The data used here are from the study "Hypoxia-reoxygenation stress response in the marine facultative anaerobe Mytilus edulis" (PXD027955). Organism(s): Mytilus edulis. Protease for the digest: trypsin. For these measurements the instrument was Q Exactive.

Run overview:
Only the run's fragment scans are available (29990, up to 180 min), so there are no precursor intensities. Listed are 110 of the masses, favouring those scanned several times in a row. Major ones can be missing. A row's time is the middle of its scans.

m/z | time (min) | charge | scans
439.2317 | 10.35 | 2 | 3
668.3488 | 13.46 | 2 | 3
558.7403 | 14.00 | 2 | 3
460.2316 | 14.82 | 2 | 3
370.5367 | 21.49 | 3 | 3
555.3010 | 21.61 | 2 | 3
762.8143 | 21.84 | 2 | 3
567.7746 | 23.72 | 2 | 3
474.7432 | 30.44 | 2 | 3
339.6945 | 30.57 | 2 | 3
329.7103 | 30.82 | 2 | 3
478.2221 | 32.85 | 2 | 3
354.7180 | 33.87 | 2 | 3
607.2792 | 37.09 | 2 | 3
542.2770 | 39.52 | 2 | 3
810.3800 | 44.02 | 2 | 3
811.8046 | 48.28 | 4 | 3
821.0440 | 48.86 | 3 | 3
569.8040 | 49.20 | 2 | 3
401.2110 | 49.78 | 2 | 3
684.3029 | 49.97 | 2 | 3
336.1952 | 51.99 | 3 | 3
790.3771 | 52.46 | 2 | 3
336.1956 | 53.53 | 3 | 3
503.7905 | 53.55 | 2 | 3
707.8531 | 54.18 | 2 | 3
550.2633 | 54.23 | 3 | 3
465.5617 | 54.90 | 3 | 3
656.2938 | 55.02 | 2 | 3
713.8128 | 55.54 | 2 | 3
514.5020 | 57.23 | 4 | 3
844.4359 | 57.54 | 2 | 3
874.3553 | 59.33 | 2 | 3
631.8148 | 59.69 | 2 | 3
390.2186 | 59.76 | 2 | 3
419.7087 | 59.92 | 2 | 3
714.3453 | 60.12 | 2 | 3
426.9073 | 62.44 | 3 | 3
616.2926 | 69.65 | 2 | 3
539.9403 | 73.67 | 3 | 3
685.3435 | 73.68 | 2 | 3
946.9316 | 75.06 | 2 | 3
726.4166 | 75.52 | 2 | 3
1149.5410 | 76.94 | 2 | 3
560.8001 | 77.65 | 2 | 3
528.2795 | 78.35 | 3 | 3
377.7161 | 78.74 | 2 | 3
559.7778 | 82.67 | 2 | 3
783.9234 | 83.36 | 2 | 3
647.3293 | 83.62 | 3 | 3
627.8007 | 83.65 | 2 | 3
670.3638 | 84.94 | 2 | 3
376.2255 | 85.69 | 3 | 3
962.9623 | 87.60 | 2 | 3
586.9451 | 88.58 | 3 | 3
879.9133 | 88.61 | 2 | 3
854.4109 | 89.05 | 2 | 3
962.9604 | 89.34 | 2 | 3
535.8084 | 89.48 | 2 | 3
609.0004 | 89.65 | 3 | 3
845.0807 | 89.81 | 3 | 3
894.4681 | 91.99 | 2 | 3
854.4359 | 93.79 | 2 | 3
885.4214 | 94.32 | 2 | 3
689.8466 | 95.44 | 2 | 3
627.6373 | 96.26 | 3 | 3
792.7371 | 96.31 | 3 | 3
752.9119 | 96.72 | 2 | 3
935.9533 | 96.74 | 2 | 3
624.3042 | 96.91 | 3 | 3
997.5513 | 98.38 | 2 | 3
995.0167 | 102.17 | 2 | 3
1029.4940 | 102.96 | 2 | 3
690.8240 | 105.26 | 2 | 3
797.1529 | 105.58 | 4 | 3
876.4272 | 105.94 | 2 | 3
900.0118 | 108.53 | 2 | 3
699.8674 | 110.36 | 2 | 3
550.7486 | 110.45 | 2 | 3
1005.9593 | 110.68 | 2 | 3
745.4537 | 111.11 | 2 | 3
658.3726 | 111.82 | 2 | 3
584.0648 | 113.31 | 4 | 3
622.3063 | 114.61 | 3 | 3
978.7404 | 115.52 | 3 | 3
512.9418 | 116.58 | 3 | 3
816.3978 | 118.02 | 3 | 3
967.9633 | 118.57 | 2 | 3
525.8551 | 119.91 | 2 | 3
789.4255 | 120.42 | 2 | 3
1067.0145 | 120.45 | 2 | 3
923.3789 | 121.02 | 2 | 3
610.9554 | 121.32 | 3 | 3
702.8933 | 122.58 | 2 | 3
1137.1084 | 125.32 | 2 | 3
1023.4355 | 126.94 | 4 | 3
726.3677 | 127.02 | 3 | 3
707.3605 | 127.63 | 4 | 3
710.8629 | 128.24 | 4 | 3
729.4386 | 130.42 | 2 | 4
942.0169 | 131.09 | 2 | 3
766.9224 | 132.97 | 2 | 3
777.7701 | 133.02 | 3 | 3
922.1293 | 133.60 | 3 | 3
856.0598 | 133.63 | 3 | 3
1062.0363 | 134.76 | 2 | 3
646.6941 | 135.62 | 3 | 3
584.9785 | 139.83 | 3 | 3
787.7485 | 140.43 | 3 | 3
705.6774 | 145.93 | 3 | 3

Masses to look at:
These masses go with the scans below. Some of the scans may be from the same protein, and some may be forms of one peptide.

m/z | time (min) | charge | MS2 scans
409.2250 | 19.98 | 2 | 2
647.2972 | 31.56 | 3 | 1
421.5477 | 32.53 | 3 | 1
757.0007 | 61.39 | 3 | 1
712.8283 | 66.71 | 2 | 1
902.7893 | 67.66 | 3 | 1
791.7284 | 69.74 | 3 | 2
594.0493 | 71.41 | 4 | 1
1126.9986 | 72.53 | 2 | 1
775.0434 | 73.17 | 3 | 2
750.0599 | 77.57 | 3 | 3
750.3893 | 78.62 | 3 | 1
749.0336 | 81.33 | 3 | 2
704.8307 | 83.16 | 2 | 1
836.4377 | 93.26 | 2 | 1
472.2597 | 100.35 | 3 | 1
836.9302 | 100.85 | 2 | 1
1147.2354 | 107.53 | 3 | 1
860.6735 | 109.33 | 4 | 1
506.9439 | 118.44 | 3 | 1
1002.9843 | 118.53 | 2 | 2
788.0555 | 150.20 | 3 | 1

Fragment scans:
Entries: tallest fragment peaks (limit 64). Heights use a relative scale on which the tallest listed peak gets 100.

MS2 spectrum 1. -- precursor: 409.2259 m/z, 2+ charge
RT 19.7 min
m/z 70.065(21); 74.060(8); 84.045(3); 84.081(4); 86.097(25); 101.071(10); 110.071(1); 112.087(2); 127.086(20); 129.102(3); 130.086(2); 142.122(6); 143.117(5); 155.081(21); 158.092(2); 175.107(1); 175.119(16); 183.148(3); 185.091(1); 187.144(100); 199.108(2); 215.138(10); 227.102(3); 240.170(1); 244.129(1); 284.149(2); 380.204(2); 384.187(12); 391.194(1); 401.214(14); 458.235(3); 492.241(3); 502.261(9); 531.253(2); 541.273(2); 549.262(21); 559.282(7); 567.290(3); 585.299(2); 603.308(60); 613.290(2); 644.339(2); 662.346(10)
Fragment assignments: imm. P (70.065) | a1 (74.060) | imm. E-H2O (84.045) | imm. L/I (86.097) | imm. R-NH3 (112.087) | y1-NH3 (158.092) | y1 (175.119) | a2 (187.144) | internal-TP (199.108) | b2 (215.138) | internal-PE (227.102) | y3-NH3 (384.187) | y3 (401.214) | y4 (502.261) | y5-H2O (585.299) | y5 (603.308)
Assignment: TITTPER (confident)

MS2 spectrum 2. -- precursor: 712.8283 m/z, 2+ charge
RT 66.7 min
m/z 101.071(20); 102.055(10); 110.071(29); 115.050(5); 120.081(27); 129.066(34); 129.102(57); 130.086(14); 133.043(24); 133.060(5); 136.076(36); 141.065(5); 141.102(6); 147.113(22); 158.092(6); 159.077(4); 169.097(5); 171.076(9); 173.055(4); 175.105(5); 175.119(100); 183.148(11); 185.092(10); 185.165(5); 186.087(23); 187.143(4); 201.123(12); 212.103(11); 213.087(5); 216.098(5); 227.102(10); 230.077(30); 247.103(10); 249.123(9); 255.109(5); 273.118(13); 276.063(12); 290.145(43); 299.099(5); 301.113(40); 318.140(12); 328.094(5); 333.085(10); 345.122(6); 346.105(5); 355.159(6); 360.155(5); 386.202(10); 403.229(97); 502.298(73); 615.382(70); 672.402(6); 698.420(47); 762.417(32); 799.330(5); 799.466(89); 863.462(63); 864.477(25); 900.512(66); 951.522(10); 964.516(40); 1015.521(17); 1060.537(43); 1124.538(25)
Fragment assignments: a2 (101.071) | internal-GG (115.050) | b2 (129.066) | imm. C(cam) (133.043) | a3 (158.092) | internal-GD (173.055) | y1 (175.119) | b3 (186.087) | internal-GGD (230.077) | y2-NH3 (273.118) | internal-DC[+57.0215] (276.063) | y2 (290.145) | b4 (301.113) | internal-GDC[+57.0215] (333.085) | y3-NH3 (386.202) | y3 (403.229) | y4 (502.298) | y5 (615.382) | y6-CH4SO (698.420) | y6 (762.417) | y7-CH4SO (799.466) | y7 (863.462) | y8-CH4SO (900.512) | y8 (964.516) | y9-CH4SO (1060.537) | y9 (1124.538)
Assignment: AGGDC[+57.0215]TTM[+15.9949]LVLDR (confident)

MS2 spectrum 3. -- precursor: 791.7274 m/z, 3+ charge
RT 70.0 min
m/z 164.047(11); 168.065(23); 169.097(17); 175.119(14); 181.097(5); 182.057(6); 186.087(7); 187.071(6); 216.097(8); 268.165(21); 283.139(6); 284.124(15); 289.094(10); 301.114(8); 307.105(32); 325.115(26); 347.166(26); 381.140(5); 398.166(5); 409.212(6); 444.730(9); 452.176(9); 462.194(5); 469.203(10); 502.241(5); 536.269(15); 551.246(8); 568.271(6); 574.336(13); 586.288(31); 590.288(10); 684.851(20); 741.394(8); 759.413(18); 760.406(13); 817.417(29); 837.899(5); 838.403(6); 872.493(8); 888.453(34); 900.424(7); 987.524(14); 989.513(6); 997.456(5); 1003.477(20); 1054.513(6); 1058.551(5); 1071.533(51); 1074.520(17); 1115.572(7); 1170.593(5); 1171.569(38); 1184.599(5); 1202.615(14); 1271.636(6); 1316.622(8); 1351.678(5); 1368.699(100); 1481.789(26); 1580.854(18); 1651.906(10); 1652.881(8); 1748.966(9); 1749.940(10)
Fragment assignments: b2-NH3 (169.097) | y1 (175.119) | internal-GQ (186.087) | internal-DA (187.071) | internal-AGS (216.097) | internal-PAD (284.124) | internal-DAGG (301.114) | y3 (347.166) | y8++ (409.212) | y9++ (444.730) | y4 (462.194) | internal-PADAGG (469.203) | y10++ (502.241) | b5 (574.336) | y12++ (586.288) | y5 (590.288) | b7-H2O (741.394) | b7 (759.413) | y8 (817.417) | b8 (872.493) | y9 (888.453) | y19++ (900.424) | b9 (987.524) | y10 (1003.477) | b10 (1058.551) | y11 (1074.520) | b11 (1115.572) | y12 (1171.569) | b12-H2O (1184.599) | b12 (1202.615)
Assignment: KGQFIGQIDAGSPADAGGLKDGDR (fairly confident)

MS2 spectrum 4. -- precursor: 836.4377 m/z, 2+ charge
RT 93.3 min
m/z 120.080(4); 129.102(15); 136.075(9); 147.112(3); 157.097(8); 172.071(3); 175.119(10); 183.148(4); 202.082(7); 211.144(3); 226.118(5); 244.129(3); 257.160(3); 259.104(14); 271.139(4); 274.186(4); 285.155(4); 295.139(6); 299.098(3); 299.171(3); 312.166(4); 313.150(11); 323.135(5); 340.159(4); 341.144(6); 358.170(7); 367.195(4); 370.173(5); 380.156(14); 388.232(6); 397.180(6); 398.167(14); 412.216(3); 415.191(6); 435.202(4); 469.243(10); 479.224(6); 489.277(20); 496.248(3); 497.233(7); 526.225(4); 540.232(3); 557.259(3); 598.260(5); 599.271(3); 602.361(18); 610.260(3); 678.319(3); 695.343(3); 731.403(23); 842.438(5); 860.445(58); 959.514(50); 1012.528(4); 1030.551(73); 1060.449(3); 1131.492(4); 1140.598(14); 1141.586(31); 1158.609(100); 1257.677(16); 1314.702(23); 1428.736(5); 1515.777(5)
Fragment assignments: a2 (129.102) | b2 (157.097) | internal-NG (172.071) | y1 (175.119) | internal-SN (202.082) | b3-H2O (226.118) | b3 (244.129) | y2-NH3 (257.160) | internal-SNG (259.104) | internal-NGV (271.139) | y2 (274.186) | internal-GVQ (285.155) | internal-VQA (299.171) | b4-H2O (340.159) | b4-NH3 (341.144) | b4 (358.170) | y3 (388.232) | b5-H2O (397.180) | b5-NH3 (398.167) | b5 (415.191) | y4 (489.277) | b6-H2O (496.248) | b6-NH3 (497.233) | y5 (602.361) | b8-H2O (695.343) | y6 (731.403) | y7-H2O (842.438) | y7 (860.445) | y8 (959.514) | y9 (1030.551) | y10-H2O (1140.598) | y10-NH3 (1141.586) | y10 (1158.609) | y11 (1257.677) | y12 (1314.702) | y13 (1428.736) | y14 (1515.777)
Assignment: GVSNGVQAVEEITNVR (confident)

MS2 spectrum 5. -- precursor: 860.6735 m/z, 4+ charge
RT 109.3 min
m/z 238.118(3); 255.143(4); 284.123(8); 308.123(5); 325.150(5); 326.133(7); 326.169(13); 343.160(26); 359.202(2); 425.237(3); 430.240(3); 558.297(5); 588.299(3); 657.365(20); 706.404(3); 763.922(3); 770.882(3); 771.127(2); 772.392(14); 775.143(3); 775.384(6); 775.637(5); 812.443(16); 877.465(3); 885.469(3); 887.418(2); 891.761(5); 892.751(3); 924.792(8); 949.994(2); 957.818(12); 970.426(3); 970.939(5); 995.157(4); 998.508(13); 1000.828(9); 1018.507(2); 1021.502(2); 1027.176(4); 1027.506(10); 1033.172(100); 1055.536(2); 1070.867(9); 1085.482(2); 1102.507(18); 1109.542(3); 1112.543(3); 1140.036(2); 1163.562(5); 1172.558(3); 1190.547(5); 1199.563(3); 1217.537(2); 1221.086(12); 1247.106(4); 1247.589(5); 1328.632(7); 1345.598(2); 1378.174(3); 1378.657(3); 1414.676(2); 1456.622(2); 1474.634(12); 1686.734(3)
Fragment assignments: y2-NH3 (255.143) | b3-H2O (325.150) | b3-NH3 (326.133) | internal-DLP (326.169) | b3 (343.160) | y3 (359.202) | internal-PEVV (425.237) | y4 (430.240) | y5 (558.297) | internal-PEVVY (588.299) | y6 (657.365) | y7 (772.392) | y8 (887.418) | y23+++ (891.761) | y24+++ (924.792) | y25+++ (957.818) | y26+++ (1000.828) | y27+++ (1033.172) | y28+++ (1070.867) | y10-NH3 (1085.482) | y10 (1102.507) | y20-NH3++ (1140.036) | y21-NH3++ (1190.547) | y11 (1217.537) | y22-NH3++ (1247.106) | y23-NH3++ (1328.632) | y12 (1345.598) | y24-NH3++ (1378.174) | y13-H2O (1456.622) | y13 (1474.634)
Assignment: NDLPEVVYLTSIRPRPDEQDNTDDVQASPR (confident)

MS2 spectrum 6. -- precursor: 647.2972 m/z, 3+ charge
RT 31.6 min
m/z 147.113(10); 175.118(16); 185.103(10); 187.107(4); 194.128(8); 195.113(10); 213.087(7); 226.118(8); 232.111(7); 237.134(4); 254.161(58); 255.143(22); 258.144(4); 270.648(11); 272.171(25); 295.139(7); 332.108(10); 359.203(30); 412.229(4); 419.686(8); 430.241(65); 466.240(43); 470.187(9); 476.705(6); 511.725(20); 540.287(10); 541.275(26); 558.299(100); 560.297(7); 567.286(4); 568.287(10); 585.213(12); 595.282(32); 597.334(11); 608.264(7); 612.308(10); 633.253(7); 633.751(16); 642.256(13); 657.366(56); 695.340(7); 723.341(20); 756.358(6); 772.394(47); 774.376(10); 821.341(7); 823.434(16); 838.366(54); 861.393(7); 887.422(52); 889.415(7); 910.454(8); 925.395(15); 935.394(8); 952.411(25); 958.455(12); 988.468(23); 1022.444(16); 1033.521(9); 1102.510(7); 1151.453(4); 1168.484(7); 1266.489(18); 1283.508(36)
Relative to scan 5, this peptide measures about 1499.80 Da lighter. The peaks in common include that scan's y3, y4, y5, y6, y7, y8 and y10.
Fragment assignments: y1 (175.118) | internal-PD (213.087) | b2-NH3 (237.134) | b2 (254.161) | y2-NH3 (255.143) | y5-H2O++ (270.648) | y2 (272.171) | internal-TDD (332.108) | y3 (359.203) | y4-H2O (412.229) | b7++ (419.686) | y4 (430.241) | b4 (466.240) | internal-PDEQ (470.187) | b8++ (476.705) | y5-H2O (540.287) | y5-NH3 (541.275) | y5 (558.299) | a5 (567.286) | internal-PDEQD (585.213) | b5 (595.282) | b11-H2O++ (633.253) | b11-NH3++ (633.751) | b11++ (642.256) | y6 (657.366) | b6 (723.341) | y7 (772.394) | b7-NH3 (821.341) | b7 (838.366) | y8 (887.422) | b8 (952.411) | y9 (988.468) | y10 (1102.510) | b10-NH3 (1151.453) | b10 (1168.484) | b11-NH3 (1266.489) | b11 (1283.508)
Assignment: PRPDEQDNTDDVQASPR (confident)

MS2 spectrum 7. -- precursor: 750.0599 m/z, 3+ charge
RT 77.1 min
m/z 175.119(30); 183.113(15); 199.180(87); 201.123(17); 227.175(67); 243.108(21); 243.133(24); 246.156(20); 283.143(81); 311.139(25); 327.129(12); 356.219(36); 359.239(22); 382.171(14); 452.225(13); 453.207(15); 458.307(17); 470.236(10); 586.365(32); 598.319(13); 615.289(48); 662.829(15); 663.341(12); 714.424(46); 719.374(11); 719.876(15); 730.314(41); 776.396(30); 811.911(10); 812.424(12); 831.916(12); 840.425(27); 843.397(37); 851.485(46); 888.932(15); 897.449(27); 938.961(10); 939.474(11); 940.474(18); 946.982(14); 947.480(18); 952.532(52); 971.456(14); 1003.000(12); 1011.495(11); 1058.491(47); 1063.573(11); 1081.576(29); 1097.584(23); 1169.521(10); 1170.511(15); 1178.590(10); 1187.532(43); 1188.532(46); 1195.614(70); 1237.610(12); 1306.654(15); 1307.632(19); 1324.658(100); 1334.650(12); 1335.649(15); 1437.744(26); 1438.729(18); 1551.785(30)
Fragment assignments: y1 (175.119) | a2 (199.180) | b2 (227.175) | internal-NGA (243.108) | internal-LE (243.133) | y2 (246.156) | b3 (356.219) | y3 (359.239) | y4 (458.307) | y5 (586.365) | y11++ (662.829) | y6 (714.424) | y12++ (719.374) | y12++ M+1 (719.876) | y13++ (776.396) | y14++ (811.911) | b15++ (831.916) | y15++ (840.425) | y7 (851.485) | y16-NH3++ (888.932) | y16++ (897.449) | y17++ (946.982) | y17++ M+1 (947.480) | y8 (952.532) | y18-NH3++ (1003.000) | y18++ (1011.495) | y9-H2O (1063.573) | y9 (1081.576) | y10-NH3 (1178.590) | y10 (1195.614) | y11-H2O (1306.654) | y11-NH3 (1307.632) | y11 (1324.658) | y12 (1437.744) | y13 (1551.785)
Assignment: ILEVNGANIENETHQQVIAR (confident)
Apparently also in the isolation window: FYESQIDYYNR/2 at m/z 749.34, with b2 (311.139) | y3 (452.225) | y4 (615.289) | y5 (730.314) | y6 (843.397) | y7 (971.456) | y8 (1058.491) | y9 (1187.532)

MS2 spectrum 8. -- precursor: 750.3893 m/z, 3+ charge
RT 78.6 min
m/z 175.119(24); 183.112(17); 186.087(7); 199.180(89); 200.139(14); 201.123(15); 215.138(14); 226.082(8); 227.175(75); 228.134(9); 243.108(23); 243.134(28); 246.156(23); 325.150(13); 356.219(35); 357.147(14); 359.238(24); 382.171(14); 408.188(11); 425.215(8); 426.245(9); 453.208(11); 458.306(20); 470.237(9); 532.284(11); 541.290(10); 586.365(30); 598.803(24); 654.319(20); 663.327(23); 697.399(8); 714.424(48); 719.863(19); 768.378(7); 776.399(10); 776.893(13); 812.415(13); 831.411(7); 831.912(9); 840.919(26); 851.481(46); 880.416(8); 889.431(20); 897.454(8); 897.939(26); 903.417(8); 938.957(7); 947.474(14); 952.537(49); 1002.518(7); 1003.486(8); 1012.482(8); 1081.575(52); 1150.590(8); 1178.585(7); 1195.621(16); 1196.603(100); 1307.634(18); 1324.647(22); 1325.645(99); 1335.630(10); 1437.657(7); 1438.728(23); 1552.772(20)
Against scan 7, this peptide measures about 0.99 Da heavier. The peaks in common include that scan's y2, y3, y4, y5, y6, y7, y8 and y9. Shifted by that mass, divided by the ion's charge: that scan's y10 to 1196.603, y11 to 1325.645, y11++ to 663.327, y12 to 1438.728, y12++ to 719.863.
Fragment assignments: y1 (175.119) | internal-AN (186.087) | a2 (199.180) | internal-NI-CO (200.139) | internal-LE-CO (215.138) | b2 (227.175) | internal-NI (228.134) | internal-NGA (243.108) | internal-LE (243.134) | y2 (246.156) | b3 (356.219) | y3 (359.238) | y7++ (426.245) | y4 (458.306) | y9-H2O++ (532.284) | y9++ (541.290) | y5 (586.365) | y10++ (598.803) | y11-H2O++ (654.319) | y11++ (663.327) | y6 (714.424) | y12++ (719.863) | b14++ (768.378) | y13++ (776.893) | y14++ (812.415) | y15-H2O++ (831.912) | y15++ (840.919) | y7 (851.481) | y16-NH3++ (889.431) | y16++ (897.939) | y17-NH3++ (938.957) | y17++ (947.474) | y8 (952.537) | b18++ (1002.518) | y18-NH3++ (1003.486) | y9 (1081.575) | y10-H2O (1178.585) | y10 (1196.603) | y11-H2O (1307.634) | y11 (1325.645) | y12 (1438.728) | y13 (1552.772)
Assignment: ILEVNGANIEN[+0.9840]ETHQQVIAR (confident)

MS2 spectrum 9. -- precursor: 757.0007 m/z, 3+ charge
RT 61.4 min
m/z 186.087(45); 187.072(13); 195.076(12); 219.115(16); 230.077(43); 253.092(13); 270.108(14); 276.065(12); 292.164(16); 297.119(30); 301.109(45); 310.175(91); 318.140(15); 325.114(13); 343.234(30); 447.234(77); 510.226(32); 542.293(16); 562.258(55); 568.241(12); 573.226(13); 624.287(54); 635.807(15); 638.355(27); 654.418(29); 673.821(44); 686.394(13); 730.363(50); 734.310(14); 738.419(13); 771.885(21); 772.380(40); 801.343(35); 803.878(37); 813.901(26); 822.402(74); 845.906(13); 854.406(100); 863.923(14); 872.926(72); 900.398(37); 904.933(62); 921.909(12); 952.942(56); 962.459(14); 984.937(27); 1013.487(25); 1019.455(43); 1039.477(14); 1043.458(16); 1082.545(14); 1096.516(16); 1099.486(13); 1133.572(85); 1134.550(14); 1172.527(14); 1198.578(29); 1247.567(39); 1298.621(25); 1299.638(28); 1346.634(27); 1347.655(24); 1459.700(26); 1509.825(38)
Relative to scan 2, this peptide measures about 844.34 Da heavier. Shared peaks include that scan's b3 and b4. Shifted by that mass: that scan's y1 to 1019.455 (y8 here), y3 to 1247.567 (y10 here), y4 to 1346.634 (y11 here), y5 to 1459.700 (y12 here).
Fragment assignments: b3 (186.087) | internal-EG (187.072) | internal-GGD (230.077) | internal-DH (253.092) | internal-DC[+57.0215] (276.065) | y2-H2O (292.164) | b4 (301.109) | y2 (310.175) | y3 (447.234) | y8++ (510.226) | y4 (562.258) | y10++ (624.287) | y11++ (673.821) | y12++ (730.363) | y6 (734.310) | y13-CH4SO++ (771.885) | y13++ (803.878) | y14-CH4SO++ (822.402) | y14++ (854.406) | y15-CH4SO++ (872.926) | y15++ (904.933) | y16-CH4SO++ (952.942) | y16++ (984.937) | y8 (1019.455) | y19++ (1099.486) | y10 (1247.567) | y11 (1346.634) | y12 (1459.700)
Assignment: AGGDC[+57.0215]TTM[+15.9949]LVLDREGDDHYK (confident)

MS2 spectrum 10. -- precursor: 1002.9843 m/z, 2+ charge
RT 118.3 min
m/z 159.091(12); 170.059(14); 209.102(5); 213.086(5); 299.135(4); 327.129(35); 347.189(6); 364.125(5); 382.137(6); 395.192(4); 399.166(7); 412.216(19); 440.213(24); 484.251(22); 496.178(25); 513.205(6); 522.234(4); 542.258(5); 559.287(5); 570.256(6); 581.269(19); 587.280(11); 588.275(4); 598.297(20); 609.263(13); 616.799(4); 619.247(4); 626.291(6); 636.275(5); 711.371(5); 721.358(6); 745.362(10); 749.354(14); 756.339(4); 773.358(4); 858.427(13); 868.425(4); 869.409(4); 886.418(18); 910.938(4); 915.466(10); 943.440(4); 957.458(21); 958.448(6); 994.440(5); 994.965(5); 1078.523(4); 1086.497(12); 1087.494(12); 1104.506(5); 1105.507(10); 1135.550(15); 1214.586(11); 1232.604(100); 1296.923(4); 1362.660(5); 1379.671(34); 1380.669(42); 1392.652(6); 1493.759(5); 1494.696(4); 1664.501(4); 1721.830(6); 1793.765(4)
Fragment assignments: imm. W (159.091) | internal-HA (209.102) | internal-PD (213.086) | internal-PDN (327.129) | y3 (347.189) | b3 (399.166) | internal-PDNI (440.213) | y4 (484.251) | b4-NH3 (496.178) | b4 (513.205) | internal-PGYGF (522.234) | internal-PDNIF (587.280) | a5 (598.297) | b5-NH3 (609.263) | y11++ (616.799) | b5 (626.291) | internal-PGYGFN (636.275) | y6 (711.371) | a6 (745.362) | b6-NH3 (756.339) | b6 (773.358) | y8 (915.466) | y9 (1078.523) | y10 (1135.550) | y11-H2O (1214.586) | y11 (1232.604) | y12-NH3 (1362.660) | y12 (1379.671) | y12 M+1 (1380.669) | y15 (1721.830)
Assignment: WPDNIFPGYGFNLHAEK (confident)

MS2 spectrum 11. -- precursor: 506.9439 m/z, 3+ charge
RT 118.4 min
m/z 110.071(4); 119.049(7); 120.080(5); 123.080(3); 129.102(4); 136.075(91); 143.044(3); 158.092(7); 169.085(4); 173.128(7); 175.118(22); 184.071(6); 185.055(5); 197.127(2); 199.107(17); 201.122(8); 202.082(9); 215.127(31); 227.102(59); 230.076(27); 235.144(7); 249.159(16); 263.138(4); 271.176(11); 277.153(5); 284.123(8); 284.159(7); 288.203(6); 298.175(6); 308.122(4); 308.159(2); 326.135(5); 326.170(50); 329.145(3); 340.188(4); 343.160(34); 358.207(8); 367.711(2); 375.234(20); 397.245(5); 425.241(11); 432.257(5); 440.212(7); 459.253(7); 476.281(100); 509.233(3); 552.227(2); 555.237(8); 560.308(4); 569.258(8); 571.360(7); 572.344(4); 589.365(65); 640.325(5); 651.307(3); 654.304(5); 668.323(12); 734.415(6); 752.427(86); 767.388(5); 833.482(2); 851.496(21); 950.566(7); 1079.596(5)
Fragment assignments: imm. Y (136.075) | y1-NH3 (158.092) | internal-SI-CO (173.128) | y1 (175.118) | internal-PE-CO (199.107) | internal-SI (201.122) | a2 (202.082) | internal-PE (227.102) | b2 (230.076) | internal-VY-CO (235.144) | internal-YL-CO (249.159) | internal-VY (263.138) | y2-NH3 (271.176) | internal-YL (277.153) | y2 (288.203) | b3-NH3 (326.135) | internal-DLP (326.170) | internal-LPE (340.188) | b3 (343.160) | y3-NH3 (358.207) | y6-H2O++ (367.711) | y3 (375.234) | internal-PEVV (425.241) | b4 (440.212) | y4-NH3 (459.253) | y4 (476.281) | b5-NH3 (552.227) | b5 (569.258) | y5-H2O (571.360) | y5-NH3 (572.344) | y5 (589.365) | a6 (640.325) | b6 (668.323) | y6-H2O (734.415) | y6 (752.427) | b7 (767.388) | y7-H2O (833.482) | y7 (851.496) | y8 (950.566)
Assignment: NDLPEVVYLTSIR (confident)

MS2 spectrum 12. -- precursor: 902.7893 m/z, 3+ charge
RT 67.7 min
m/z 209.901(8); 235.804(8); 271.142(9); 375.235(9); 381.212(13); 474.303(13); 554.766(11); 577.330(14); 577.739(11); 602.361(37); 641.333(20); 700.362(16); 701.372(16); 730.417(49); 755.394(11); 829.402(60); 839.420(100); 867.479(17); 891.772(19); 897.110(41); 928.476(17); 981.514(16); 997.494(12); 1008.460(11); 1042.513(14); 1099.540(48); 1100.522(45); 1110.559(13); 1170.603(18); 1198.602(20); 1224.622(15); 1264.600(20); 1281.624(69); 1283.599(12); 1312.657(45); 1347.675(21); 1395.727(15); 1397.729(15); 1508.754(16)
Fragment assignments: internal-VNG (271.142) | y3 (375.235) | y4 (474.303) | y5 (602.361) | b6 (700.362) | y6 (730.417) | b7 (829.402) | y7 (867.479) | precursor-NH3+++ (897.110) | b8 (928.476) | y8 (981.514) | b9 (1042.513) | b10 (1099.540) | y9 (1110.559) | a11 (1170.603) | b11 (1198.602) | y10 (1224.622) | y11-NH3 (1264.600) | y11 (1281.624) | b12 (1312.657) | y13 (1508.754)
Assignment: ESDRIVEVNGVNIGNENHQQVVTR (confident)

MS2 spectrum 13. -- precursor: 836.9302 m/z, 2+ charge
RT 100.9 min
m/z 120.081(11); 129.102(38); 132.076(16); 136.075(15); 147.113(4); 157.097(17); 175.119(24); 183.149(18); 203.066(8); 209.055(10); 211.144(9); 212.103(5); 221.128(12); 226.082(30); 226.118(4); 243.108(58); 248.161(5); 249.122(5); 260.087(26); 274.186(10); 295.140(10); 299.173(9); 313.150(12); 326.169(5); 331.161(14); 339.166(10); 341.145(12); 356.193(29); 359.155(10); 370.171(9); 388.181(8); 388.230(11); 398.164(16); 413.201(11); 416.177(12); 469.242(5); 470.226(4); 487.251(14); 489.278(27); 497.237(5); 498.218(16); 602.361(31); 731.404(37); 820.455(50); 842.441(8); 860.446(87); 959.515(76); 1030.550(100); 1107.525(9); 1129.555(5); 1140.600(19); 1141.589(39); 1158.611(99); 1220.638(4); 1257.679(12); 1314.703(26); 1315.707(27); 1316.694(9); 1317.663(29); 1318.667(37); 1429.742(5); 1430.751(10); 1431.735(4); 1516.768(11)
Against scan 4, this peptide measures about 0.99 Da heavier. Recurring here: scan 4's y5, y6, y7, y8, y9, y10, y11 and y12. Moved by the same mass: scan 4's b4 to 359.155, b5 to 416.177, y14 to 1516.768.
Fragment assignments: a2 (129.102) | b2 (157.097) | y1 (175.119) | internal-SN[+0.9840] (203.066) | b3-H2O (226.118) | internal-SN[+0.9840]G (260.087) | y2 (274.186) | internal-VQA (299.173) | a4 (331.161) | b4-H2O (341.145) | internal-GVQA (356.193) | b4 (359.155) | a5 (388.181) | y3 (388.230) | b5-H2O (398.164) | b5 (416.177) | y4 (489.278) | b6-H2O (497.237) | b6-NH3 (498.218) | y5 (602.361) | y6 (731.404) | y7-H2O (842.441) | y7 (860.446) | y8 (959.515) | y9 (1030.550) | y10-H2O (1140.600) | y10-NH3 (1141.589) | y10 (1158.611) | y11 (1257.679) | y12 (1314.703) | y12 M+1 (1315.707) | y14 (1516.768)
Assignment: GVSN[+0.9840]GVQAVEEITNVR (confident)

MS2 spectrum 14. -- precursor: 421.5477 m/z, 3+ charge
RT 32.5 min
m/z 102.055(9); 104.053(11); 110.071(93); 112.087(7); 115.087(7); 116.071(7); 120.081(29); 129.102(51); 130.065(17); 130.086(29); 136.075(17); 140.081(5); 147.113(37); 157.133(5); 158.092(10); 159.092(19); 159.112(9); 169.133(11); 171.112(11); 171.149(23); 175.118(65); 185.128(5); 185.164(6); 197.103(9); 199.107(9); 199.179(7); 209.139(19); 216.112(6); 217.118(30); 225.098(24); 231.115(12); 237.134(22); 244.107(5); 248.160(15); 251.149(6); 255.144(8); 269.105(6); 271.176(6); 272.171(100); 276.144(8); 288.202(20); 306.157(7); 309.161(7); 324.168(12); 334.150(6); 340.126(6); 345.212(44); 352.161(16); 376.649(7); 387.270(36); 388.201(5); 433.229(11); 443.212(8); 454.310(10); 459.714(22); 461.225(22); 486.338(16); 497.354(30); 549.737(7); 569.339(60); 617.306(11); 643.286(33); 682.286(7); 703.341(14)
Fragment assignments: imm. H (110.071) | y2-NH3++ (116.071) | y1-H2O (129.102) | y1-NH3 (130.086) | y1 (147.113) | imm. W (159.092) | a2 (209.139) | b4++ (231.115) | b2 (237.134) | y2 (248.160) | b3-H2O (306.157) | b6++ (309.161) | b3 (324.168) | y3 (345.212) | a4 (433.229) | b4-H2O (443.212) | b8++ (459.714) | b4 (461.225) | y6 (703.341)
Assignment: HVSHVGWDPTK (confident)

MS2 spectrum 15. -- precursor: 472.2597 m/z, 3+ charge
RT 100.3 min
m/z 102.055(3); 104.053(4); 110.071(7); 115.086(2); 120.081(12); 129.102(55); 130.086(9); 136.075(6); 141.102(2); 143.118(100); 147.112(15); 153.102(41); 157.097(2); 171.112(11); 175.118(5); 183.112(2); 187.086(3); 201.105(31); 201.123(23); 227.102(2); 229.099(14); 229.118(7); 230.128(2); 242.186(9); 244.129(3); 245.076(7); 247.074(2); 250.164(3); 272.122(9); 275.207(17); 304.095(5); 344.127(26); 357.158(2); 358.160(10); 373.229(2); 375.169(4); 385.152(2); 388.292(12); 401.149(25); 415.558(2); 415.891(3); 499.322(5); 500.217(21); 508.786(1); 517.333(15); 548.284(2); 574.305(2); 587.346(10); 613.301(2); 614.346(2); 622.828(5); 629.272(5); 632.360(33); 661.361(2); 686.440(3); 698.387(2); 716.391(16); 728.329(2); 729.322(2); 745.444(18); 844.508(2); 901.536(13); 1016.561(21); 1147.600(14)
Fragment assignments: imm. E (102.055) | imm. M (104.053) | y1-H2O (129.102) | y1-NH3 (130.086) | a2 (143.118) | y1 (147.112) | b2-H2O (153.102) | internal-GV (157.097) | b2 (171.112) | internal-PM-CO (201.105) | internal-ID-CO (201.123) | internal-PM (229.099) | internal-ID (229.118) | internal-LK (242.186) | internal-DE (245.076) | internal-MD (247.074) | y4-H2O++ (250.164) | internal-DGV (272.122) | y2 (275.207) | internal-MDG (304.095) | internal-PMD (344.127) | internal-IDE (358.160) | y6++ (373.229) | y3 (388.292) | internal-PMDG (401.149) | y11+++ (415.558) | y4-H2O (499.322) | internal-PMDGV (500.217) | y9++ (508.786) | y4 (517.333) | y10++ (574.305) | internal-PMDGVI (613.301) | y5-H2O (614.346) | y11++ (622.828) | y5 (632.360) | y6 (745.444) | y7 (844.508) | y8 (901.536) | y9 (1016.561) | y10 (1147.600)
Assignment: GLPMDGVIDELKK (confident)

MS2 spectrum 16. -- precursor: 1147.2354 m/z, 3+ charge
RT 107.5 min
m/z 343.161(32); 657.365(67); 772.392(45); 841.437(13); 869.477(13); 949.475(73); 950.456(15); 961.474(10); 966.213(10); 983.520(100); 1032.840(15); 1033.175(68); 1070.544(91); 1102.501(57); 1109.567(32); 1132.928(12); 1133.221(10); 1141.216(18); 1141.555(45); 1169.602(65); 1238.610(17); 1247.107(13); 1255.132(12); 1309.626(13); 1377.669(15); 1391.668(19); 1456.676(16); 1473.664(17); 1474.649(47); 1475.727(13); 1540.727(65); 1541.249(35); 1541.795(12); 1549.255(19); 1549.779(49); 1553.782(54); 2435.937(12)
The same neutral mass as scan 5, at another charge, but 2 min earlier. The peaks in common include scan 5's b3, y6, y7, y10, y13 and y27+++.
Fragment assignments: b3 (343.161) | y6 (657.365) | y7 (772.392) | b17++ (983.520) | y27+++ (1033.175) | y10 (1102.501) | precursor-H2O+++ (1141.216) | precursor-NH3+++ (1141.555) | b20++ (1169.602) | y22-NH3++ (1247.107) | y24-H2O++ (1377.669) | y13 (1474.649) | y27-NH3++ (1540.727) | b27++ (1541.249) | y27++ (1549.255)
Assignment: NDLPEVVYLTSIRPRPDEQDNTDDVQASPR (tentative)

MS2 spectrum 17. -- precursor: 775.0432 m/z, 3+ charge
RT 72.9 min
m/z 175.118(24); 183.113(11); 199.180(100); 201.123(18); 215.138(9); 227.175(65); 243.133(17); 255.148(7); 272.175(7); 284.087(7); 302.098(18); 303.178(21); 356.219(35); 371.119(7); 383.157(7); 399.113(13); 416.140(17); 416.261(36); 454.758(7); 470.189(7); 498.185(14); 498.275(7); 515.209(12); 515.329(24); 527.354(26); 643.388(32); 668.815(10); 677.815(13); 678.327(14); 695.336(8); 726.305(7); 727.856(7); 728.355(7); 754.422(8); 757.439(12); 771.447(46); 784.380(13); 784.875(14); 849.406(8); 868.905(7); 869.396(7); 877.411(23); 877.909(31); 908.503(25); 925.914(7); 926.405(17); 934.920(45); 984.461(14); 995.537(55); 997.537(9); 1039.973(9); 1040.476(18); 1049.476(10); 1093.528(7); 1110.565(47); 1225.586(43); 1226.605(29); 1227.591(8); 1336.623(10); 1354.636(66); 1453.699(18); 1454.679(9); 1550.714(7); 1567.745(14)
Fragment assignments: y1 (175.118) | a2 (199.180) | internal-IE-CO (215.138) | b2 (227.175) | internal-IE (243.133) | internal-N[+0.9840]GE-H2O (284.087) | internal-N[+0.9840]GE (302.098) | y2 (303.178) | b3 (356.219) | internal-N[+0.9840]GEN (416.140) | y3 (416.261) | y7++ (454.758) | y8++ (498.275) | y4 (515.329) | y5 (643.388) | y11-H2O++ (668.815) | y11++ (677.815) | y6-NH3 (754.422) | y6 (771.447) | y13++ (784.380) | y13++ M+1 (784.875) | y15-NH3++ (868.905) | y15++ (877.411) | y15++ M+1 (877.909) | y7 (908.503) | y16-H2O++ (925.914) | y16-NH3++ (926.405) | y16++ (934.920) | y17++ (984.461) | y8 (995.537) | y18-H2O++ (1039.973) | y18-NH3++ (1040.476) | y9-NH3 (1093.528) | y9 (1110.565) | y10 (1225.586) | y11-H2O (1336.623) | y11 (1354.636) | y12 (1453.699) | y13-NH3 (1550.714) | y13 (1567.745)
Assignment: IIEVN[+0.9840]GENVEDDSHQQVIQR (confident)

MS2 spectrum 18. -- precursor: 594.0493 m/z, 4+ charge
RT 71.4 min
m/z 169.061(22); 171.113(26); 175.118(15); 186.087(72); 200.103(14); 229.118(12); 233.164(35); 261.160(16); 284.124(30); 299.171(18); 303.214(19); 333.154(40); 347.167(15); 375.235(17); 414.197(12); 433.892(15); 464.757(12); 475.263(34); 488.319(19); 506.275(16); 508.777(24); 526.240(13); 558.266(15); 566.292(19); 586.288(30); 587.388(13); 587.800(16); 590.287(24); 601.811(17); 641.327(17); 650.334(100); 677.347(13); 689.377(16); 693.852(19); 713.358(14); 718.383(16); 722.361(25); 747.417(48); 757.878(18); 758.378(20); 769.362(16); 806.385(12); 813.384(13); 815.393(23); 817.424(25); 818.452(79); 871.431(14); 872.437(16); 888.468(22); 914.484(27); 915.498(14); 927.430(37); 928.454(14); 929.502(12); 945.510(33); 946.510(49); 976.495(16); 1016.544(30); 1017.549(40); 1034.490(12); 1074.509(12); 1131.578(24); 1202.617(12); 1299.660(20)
Fragment assignments: -
Assignment: unassigned

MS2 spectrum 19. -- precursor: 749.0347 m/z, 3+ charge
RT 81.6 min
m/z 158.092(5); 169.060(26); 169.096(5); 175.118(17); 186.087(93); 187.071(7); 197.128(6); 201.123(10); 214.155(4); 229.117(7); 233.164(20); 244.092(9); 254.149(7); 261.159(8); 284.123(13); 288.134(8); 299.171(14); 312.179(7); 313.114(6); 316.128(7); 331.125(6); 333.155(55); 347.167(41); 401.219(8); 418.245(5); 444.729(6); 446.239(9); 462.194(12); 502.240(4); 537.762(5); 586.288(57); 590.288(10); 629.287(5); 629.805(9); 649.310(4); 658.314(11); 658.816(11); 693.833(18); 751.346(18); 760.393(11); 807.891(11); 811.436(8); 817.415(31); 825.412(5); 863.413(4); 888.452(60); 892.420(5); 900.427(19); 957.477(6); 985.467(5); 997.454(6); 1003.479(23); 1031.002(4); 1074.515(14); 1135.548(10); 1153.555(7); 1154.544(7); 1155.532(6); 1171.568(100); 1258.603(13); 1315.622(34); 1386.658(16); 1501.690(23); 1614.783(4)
Relative to scan 3, this peptide measures about 128.08 Da lighter. Shared peaks include scan 3's y5, y8, y9, y9++, y10, y10++, y12++ and y19++. Moved by the same mass: that scan's b12 to 1074.515 (b11 here).
Fragment assignments: a2 (158.092) | b2-NH3 (169.060) | internal-PA (169.096) | y1 (175.118) | b2 (186.087) | internal-DA (187.071) | internal-ID-CO (201.123) | internal-ID (229.117) | internal-FI-CO (233.164) | internal-DAG (244.092) | internal-FI (261.159) | internal-PAD (284.123) | internal-IGQ (299.171) | b3-NH3 (316.128) | internal-DAGS (331.125) | b3 (333.155) | y3 (347.167) | a4 (418.245) | y9++ (444.729) | b4 (446.239) | y4 (462.194) | y10++ (502.240) | y11++ (537.762) | y12++ (586.288) | y5 (590.288) | y13++ (629.805) | y14-H2O++ (649.310) | y14++ (658.314) | y14++ M+1 (658.816) | y15++ (693.833) | y16++ (751.346) | y7 (760.393) | y17++ (807.891) | y8 (817.415) | y9 (888.452) | y19++ (900.427) | y10-H2O (985.467) | y10 (1003.479) | b11 (1074.515) | b12-H2O (1153.555) | b12-NH3 (1154.544) | b12 (1171.568) | y13 (1258.603) | y14 (1315.622) | y15 (1386.658) | y16 (1501.690) | y17 (1614.783)
Assignment: GQFIGQIDAGSPADAGGLKDGDR (confident)

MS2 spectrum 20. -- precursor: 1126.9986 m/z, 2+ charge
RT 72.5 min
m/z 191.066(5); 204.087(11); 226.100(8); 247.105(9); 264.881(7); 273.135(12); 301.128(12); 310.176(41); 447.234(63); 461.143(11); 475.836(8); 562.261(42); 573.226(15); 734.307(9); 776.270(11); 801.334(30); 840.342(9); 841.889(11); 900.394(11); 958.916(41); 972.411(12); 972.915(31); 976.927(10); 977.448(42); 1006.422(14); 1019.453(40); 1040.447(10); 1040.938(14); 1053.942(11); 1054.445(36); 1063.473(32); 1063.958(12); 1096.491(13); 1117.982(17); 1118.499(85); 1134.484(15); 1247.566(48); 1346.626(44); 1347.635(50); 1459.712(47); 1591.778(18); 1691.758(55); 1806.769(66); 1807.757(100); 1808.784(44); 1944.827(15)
Relative to scan 9, this peptide measures about 16.00 Da lighter. Recurring here: scan 9's y2, y3, y4, y6, y8, y10, y11 and y12.
Fragment assignments: internal-HY-CO (273.135) | internal-HY (301.128) | y2 (310.176) | y3 (447.234) | b5 (461.143) | y4 (562.261) | y6 (734.307) | b8-H2O (776.270) | b18++ (972.411) | b10 (1006.422) | y8 (1019.453) | b19++ (1053.942) | y18-NH3++ (1054.445) | precursor-H2O++ (1117.982) | y9 (1134.484) | y10 (1247.566) | y11 (1346.626) | y11 M+1 (1347.635) | y12 (1459.712) | b17 (1806.769) | b17 M+1 (1807.757)
Assignment: AGGDC[+57.0215]TTMLVLDREGDDHYK (confident)

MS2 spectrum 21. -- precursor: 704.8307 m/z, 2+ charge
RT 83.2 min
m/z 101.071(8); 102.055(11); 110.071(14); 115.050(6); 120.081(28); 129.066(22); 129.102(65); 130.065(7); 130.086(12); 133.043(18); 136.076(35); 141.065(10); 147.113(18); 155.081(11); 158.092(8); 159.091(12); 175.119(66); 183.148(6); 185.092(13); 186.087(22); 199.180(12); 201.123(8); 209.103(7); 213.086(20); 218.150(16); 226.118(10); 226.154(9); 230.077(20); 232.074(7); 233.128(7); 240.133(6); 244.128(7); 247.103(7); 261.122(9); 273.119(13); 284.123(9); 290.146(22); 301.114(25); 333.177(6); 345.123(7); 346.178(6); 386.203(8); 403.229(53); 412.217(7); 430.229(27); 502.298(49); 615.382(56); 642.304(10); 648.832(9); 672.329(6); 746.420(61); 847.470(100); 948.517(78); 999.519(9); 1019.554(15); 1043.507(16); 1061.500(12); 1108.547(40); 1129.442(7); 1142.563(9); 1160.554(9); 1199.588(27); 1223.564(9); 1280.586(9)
Against scan 2, this peptide measures about 16.00 Da lighter. The peaks in common include that scan's b2, b3, b4, y1, y2, y3, y4 and y5. Shifted by that mass: that scan's y6 to 746.420, y7 to 847.470, y8 to 948.517, y9 to 1108.547.
Fragment assignments: a2 (101.071) | internal-GG (115.050) | b2 (129.066) | imm. C(cam) (133.043) | a3 (158.092) | y1 (175.119) | b3 (186.087) | internal-GGD (230.077) | y2-NH3 (273.119) | y2 (290.146) | b4 (301.114) | internal-TML (346.178) | y3-NH3 (386.203) | y3 (403.229) | y4 (502.298) | y5 (615.382) | y6 (746.420) | y7 (847.470) | y8 (948.517) | y9 (1108.547) | y10 (1223.564) | y11 (1280.586)
Assignment: AGGDC[+57.0215]TTMLVLDR (confident)

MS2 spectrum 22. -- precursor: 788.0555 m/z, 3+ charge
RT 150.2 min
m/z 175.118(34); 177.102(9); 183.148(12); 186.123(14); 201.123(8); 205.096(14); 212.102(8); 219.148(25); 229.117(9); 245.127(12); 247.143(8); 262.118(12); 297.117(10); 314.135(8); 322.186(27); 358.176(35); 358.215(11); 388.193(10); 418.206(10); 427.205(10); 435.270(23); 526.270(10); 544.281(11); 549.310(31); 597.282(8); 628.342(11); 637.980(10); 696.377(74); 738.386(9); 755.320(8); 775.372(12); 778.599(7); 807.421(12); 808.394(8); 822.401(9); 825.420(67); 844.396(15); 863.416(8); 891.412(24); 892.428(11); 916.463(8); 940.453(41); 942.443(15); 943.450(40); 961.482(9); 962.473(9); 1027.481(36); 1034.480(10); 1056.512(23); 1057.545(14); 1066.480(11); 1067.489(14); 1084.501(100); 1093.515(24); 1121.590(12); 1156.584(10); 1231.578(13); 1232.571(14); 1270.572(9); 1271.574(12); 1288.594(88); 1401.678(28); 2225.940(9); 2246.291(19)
Fragment assignments: y1 (175.118) | internal-FG-CO (177.102) | internal-FG (205.096) | internal-NP (212.102) | a2 (219.148) | b2 (247.143) | internal-FN (262.118) | y2 (322.186) | internal-PLM[+15.9949] (358.176) | b4 (418.206) | y3 (435.270) | internal-PLM[+15.9949]SV (544.281) | y4 (549.310) | b6 (628.342) | y5 (696.377) | b7 (775.372) | y6-H2O (807.421) | y6-NH3 (808.394) | y6 (825.420) | b8-H2O (844.396) | y7 (940.453) | b9 (961.482) | y8 (1027.481) | b10-NH3 (1057.545) | y9-H2O (1066.480) | y9-H2O M+1 (1067.489) | y9 (1084.501) | y10 (1231.578) | y10 M+1 (1232.571) | y11-H2O (1270.572) | y11-NH3 (1271.574) | y11 (1288.594) | y12 (1401.678)
Assignment: VFGNPLM[+15.9949]SVIGFGSDEFNIFR (confident)

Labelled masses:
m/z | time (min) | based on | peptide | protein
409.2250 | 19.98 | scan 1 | TITTPER | SLC9A3R1 (A0A8S3PUB7)
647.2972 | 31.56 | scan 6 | PRPDEQDNTDDVQASPR | SLC9A3R1 (A0A8S3PUB7)
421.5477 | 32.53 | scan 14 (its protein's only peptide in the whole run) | HVSHVGWDPTK | WASL (A0A8S3PQY8) (rests on one peptide)
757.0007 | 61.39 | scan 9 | AGGDC[+57.0215]TTM[+15.9949]LVLDREGDDHYK | SLC9A3R1 (A0A8S3PUB7)
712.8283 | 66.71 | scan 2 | AGGDC[+57.0215]TTM[+15.9949]LVLDR | SLC9A3R1 (A0A8S3PUB7)
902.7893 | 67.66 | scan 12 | ESDRIVEVNGVNIGNENHQQVVTR | SLC9A3R1 (A0A8S3PUB7)
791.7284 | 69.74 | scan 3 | KGQFIGQIDAGSPADAGGLKDGDR | SLC9A3R1 (A0A8S3PUB7)
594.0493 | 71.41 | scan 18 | unassigned | -
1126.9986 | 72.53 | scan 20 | AGGDC[+57.0215]TTMLVLDREGDDHYK | SLC9A3R1 (A0A8S3PUB7)
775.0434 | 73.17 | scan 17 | IIEVN[+0.9840]GENVEDDSHQQVIQR | SLC9A3R1 (A0A8S3PUB7)
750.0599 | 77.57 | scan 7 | ILEVNGANIENETHQQVIAR | SLC9A3R1 (A0A8S3PUB7)
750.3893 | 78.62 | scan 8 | ILEVNGANIEN[+0.9840]ETHQQVIAR | SLC9A3R1 (A0A8S3PUB7)
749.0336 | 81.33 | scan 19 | GQFIGQIDAGSPADAGGLKDGDR | SLC9A3R1 (A0A8S3PUB7)
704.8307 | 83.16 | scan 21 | AGGDC[+57.0215]TTMLVLDR | SLC9A3R1 (A0A8S3PUB7)
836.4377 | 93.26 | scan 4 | GVSNGVQAVEEITNVR | SLC9A3R1 (A0A8S3PUB7)
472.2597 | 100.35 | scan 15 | GLPMDGVIDELKK | sphinganine-1-phosphate aldolase (A0A8S3QE47)
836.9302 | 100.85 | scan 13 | GVSN[+0.9840]GVQAVEEITNVR | SLC9A3R1 (A0A8S3PUB7)
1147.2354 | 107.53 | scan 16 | NDLPEVVYLTSIRPRPDEQDNTDDVQASPR (uncertain) | SLC9A3R1 (A0A8S3PUB7), if the peptide is right
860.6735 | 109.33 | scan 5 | NDLPEVVYLTSIRPRPDEQDNTDDVQASPR | SLC9A3R1 (A0A8S3PUB7)
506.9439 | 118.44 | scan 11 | NDLPEVVYLTSIR | SLC9A3R1 (A0A8S3PUB7)
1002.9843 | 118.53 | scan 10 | WPDNIFPGYGFNLHAEK | SLC9A3R1 (A0A8S3PUB7)
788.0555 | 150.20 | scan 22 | VFGNPLM[+15.9949]SVIGFGSDEFNIFR | sphinganine-1-phosphate aldolase (A0A8S3QE47)

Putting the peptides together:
- Scans 1, 2, 3, 4, 5, 6, 7, 8, 9, 10, 11, 12, 13, 17, 19, 20 and 21: 13 peptides of SLC9A3R1 (MEDL_3036, A0A8S3PUB7). These scans cover residues 16-32, 55-78, 108-137, 244-263, 266-285, 307-322, 359-402 and 439-445 of its 531 residues. Scan 16 may belong here too.
- Scans 15 and 22: 2 peptides of sphinganine-1-phosphate aldolase (MEDL_7266, A0A8S3QE47). These scans cover residues 112-124 and 432-452 of its 545 residues.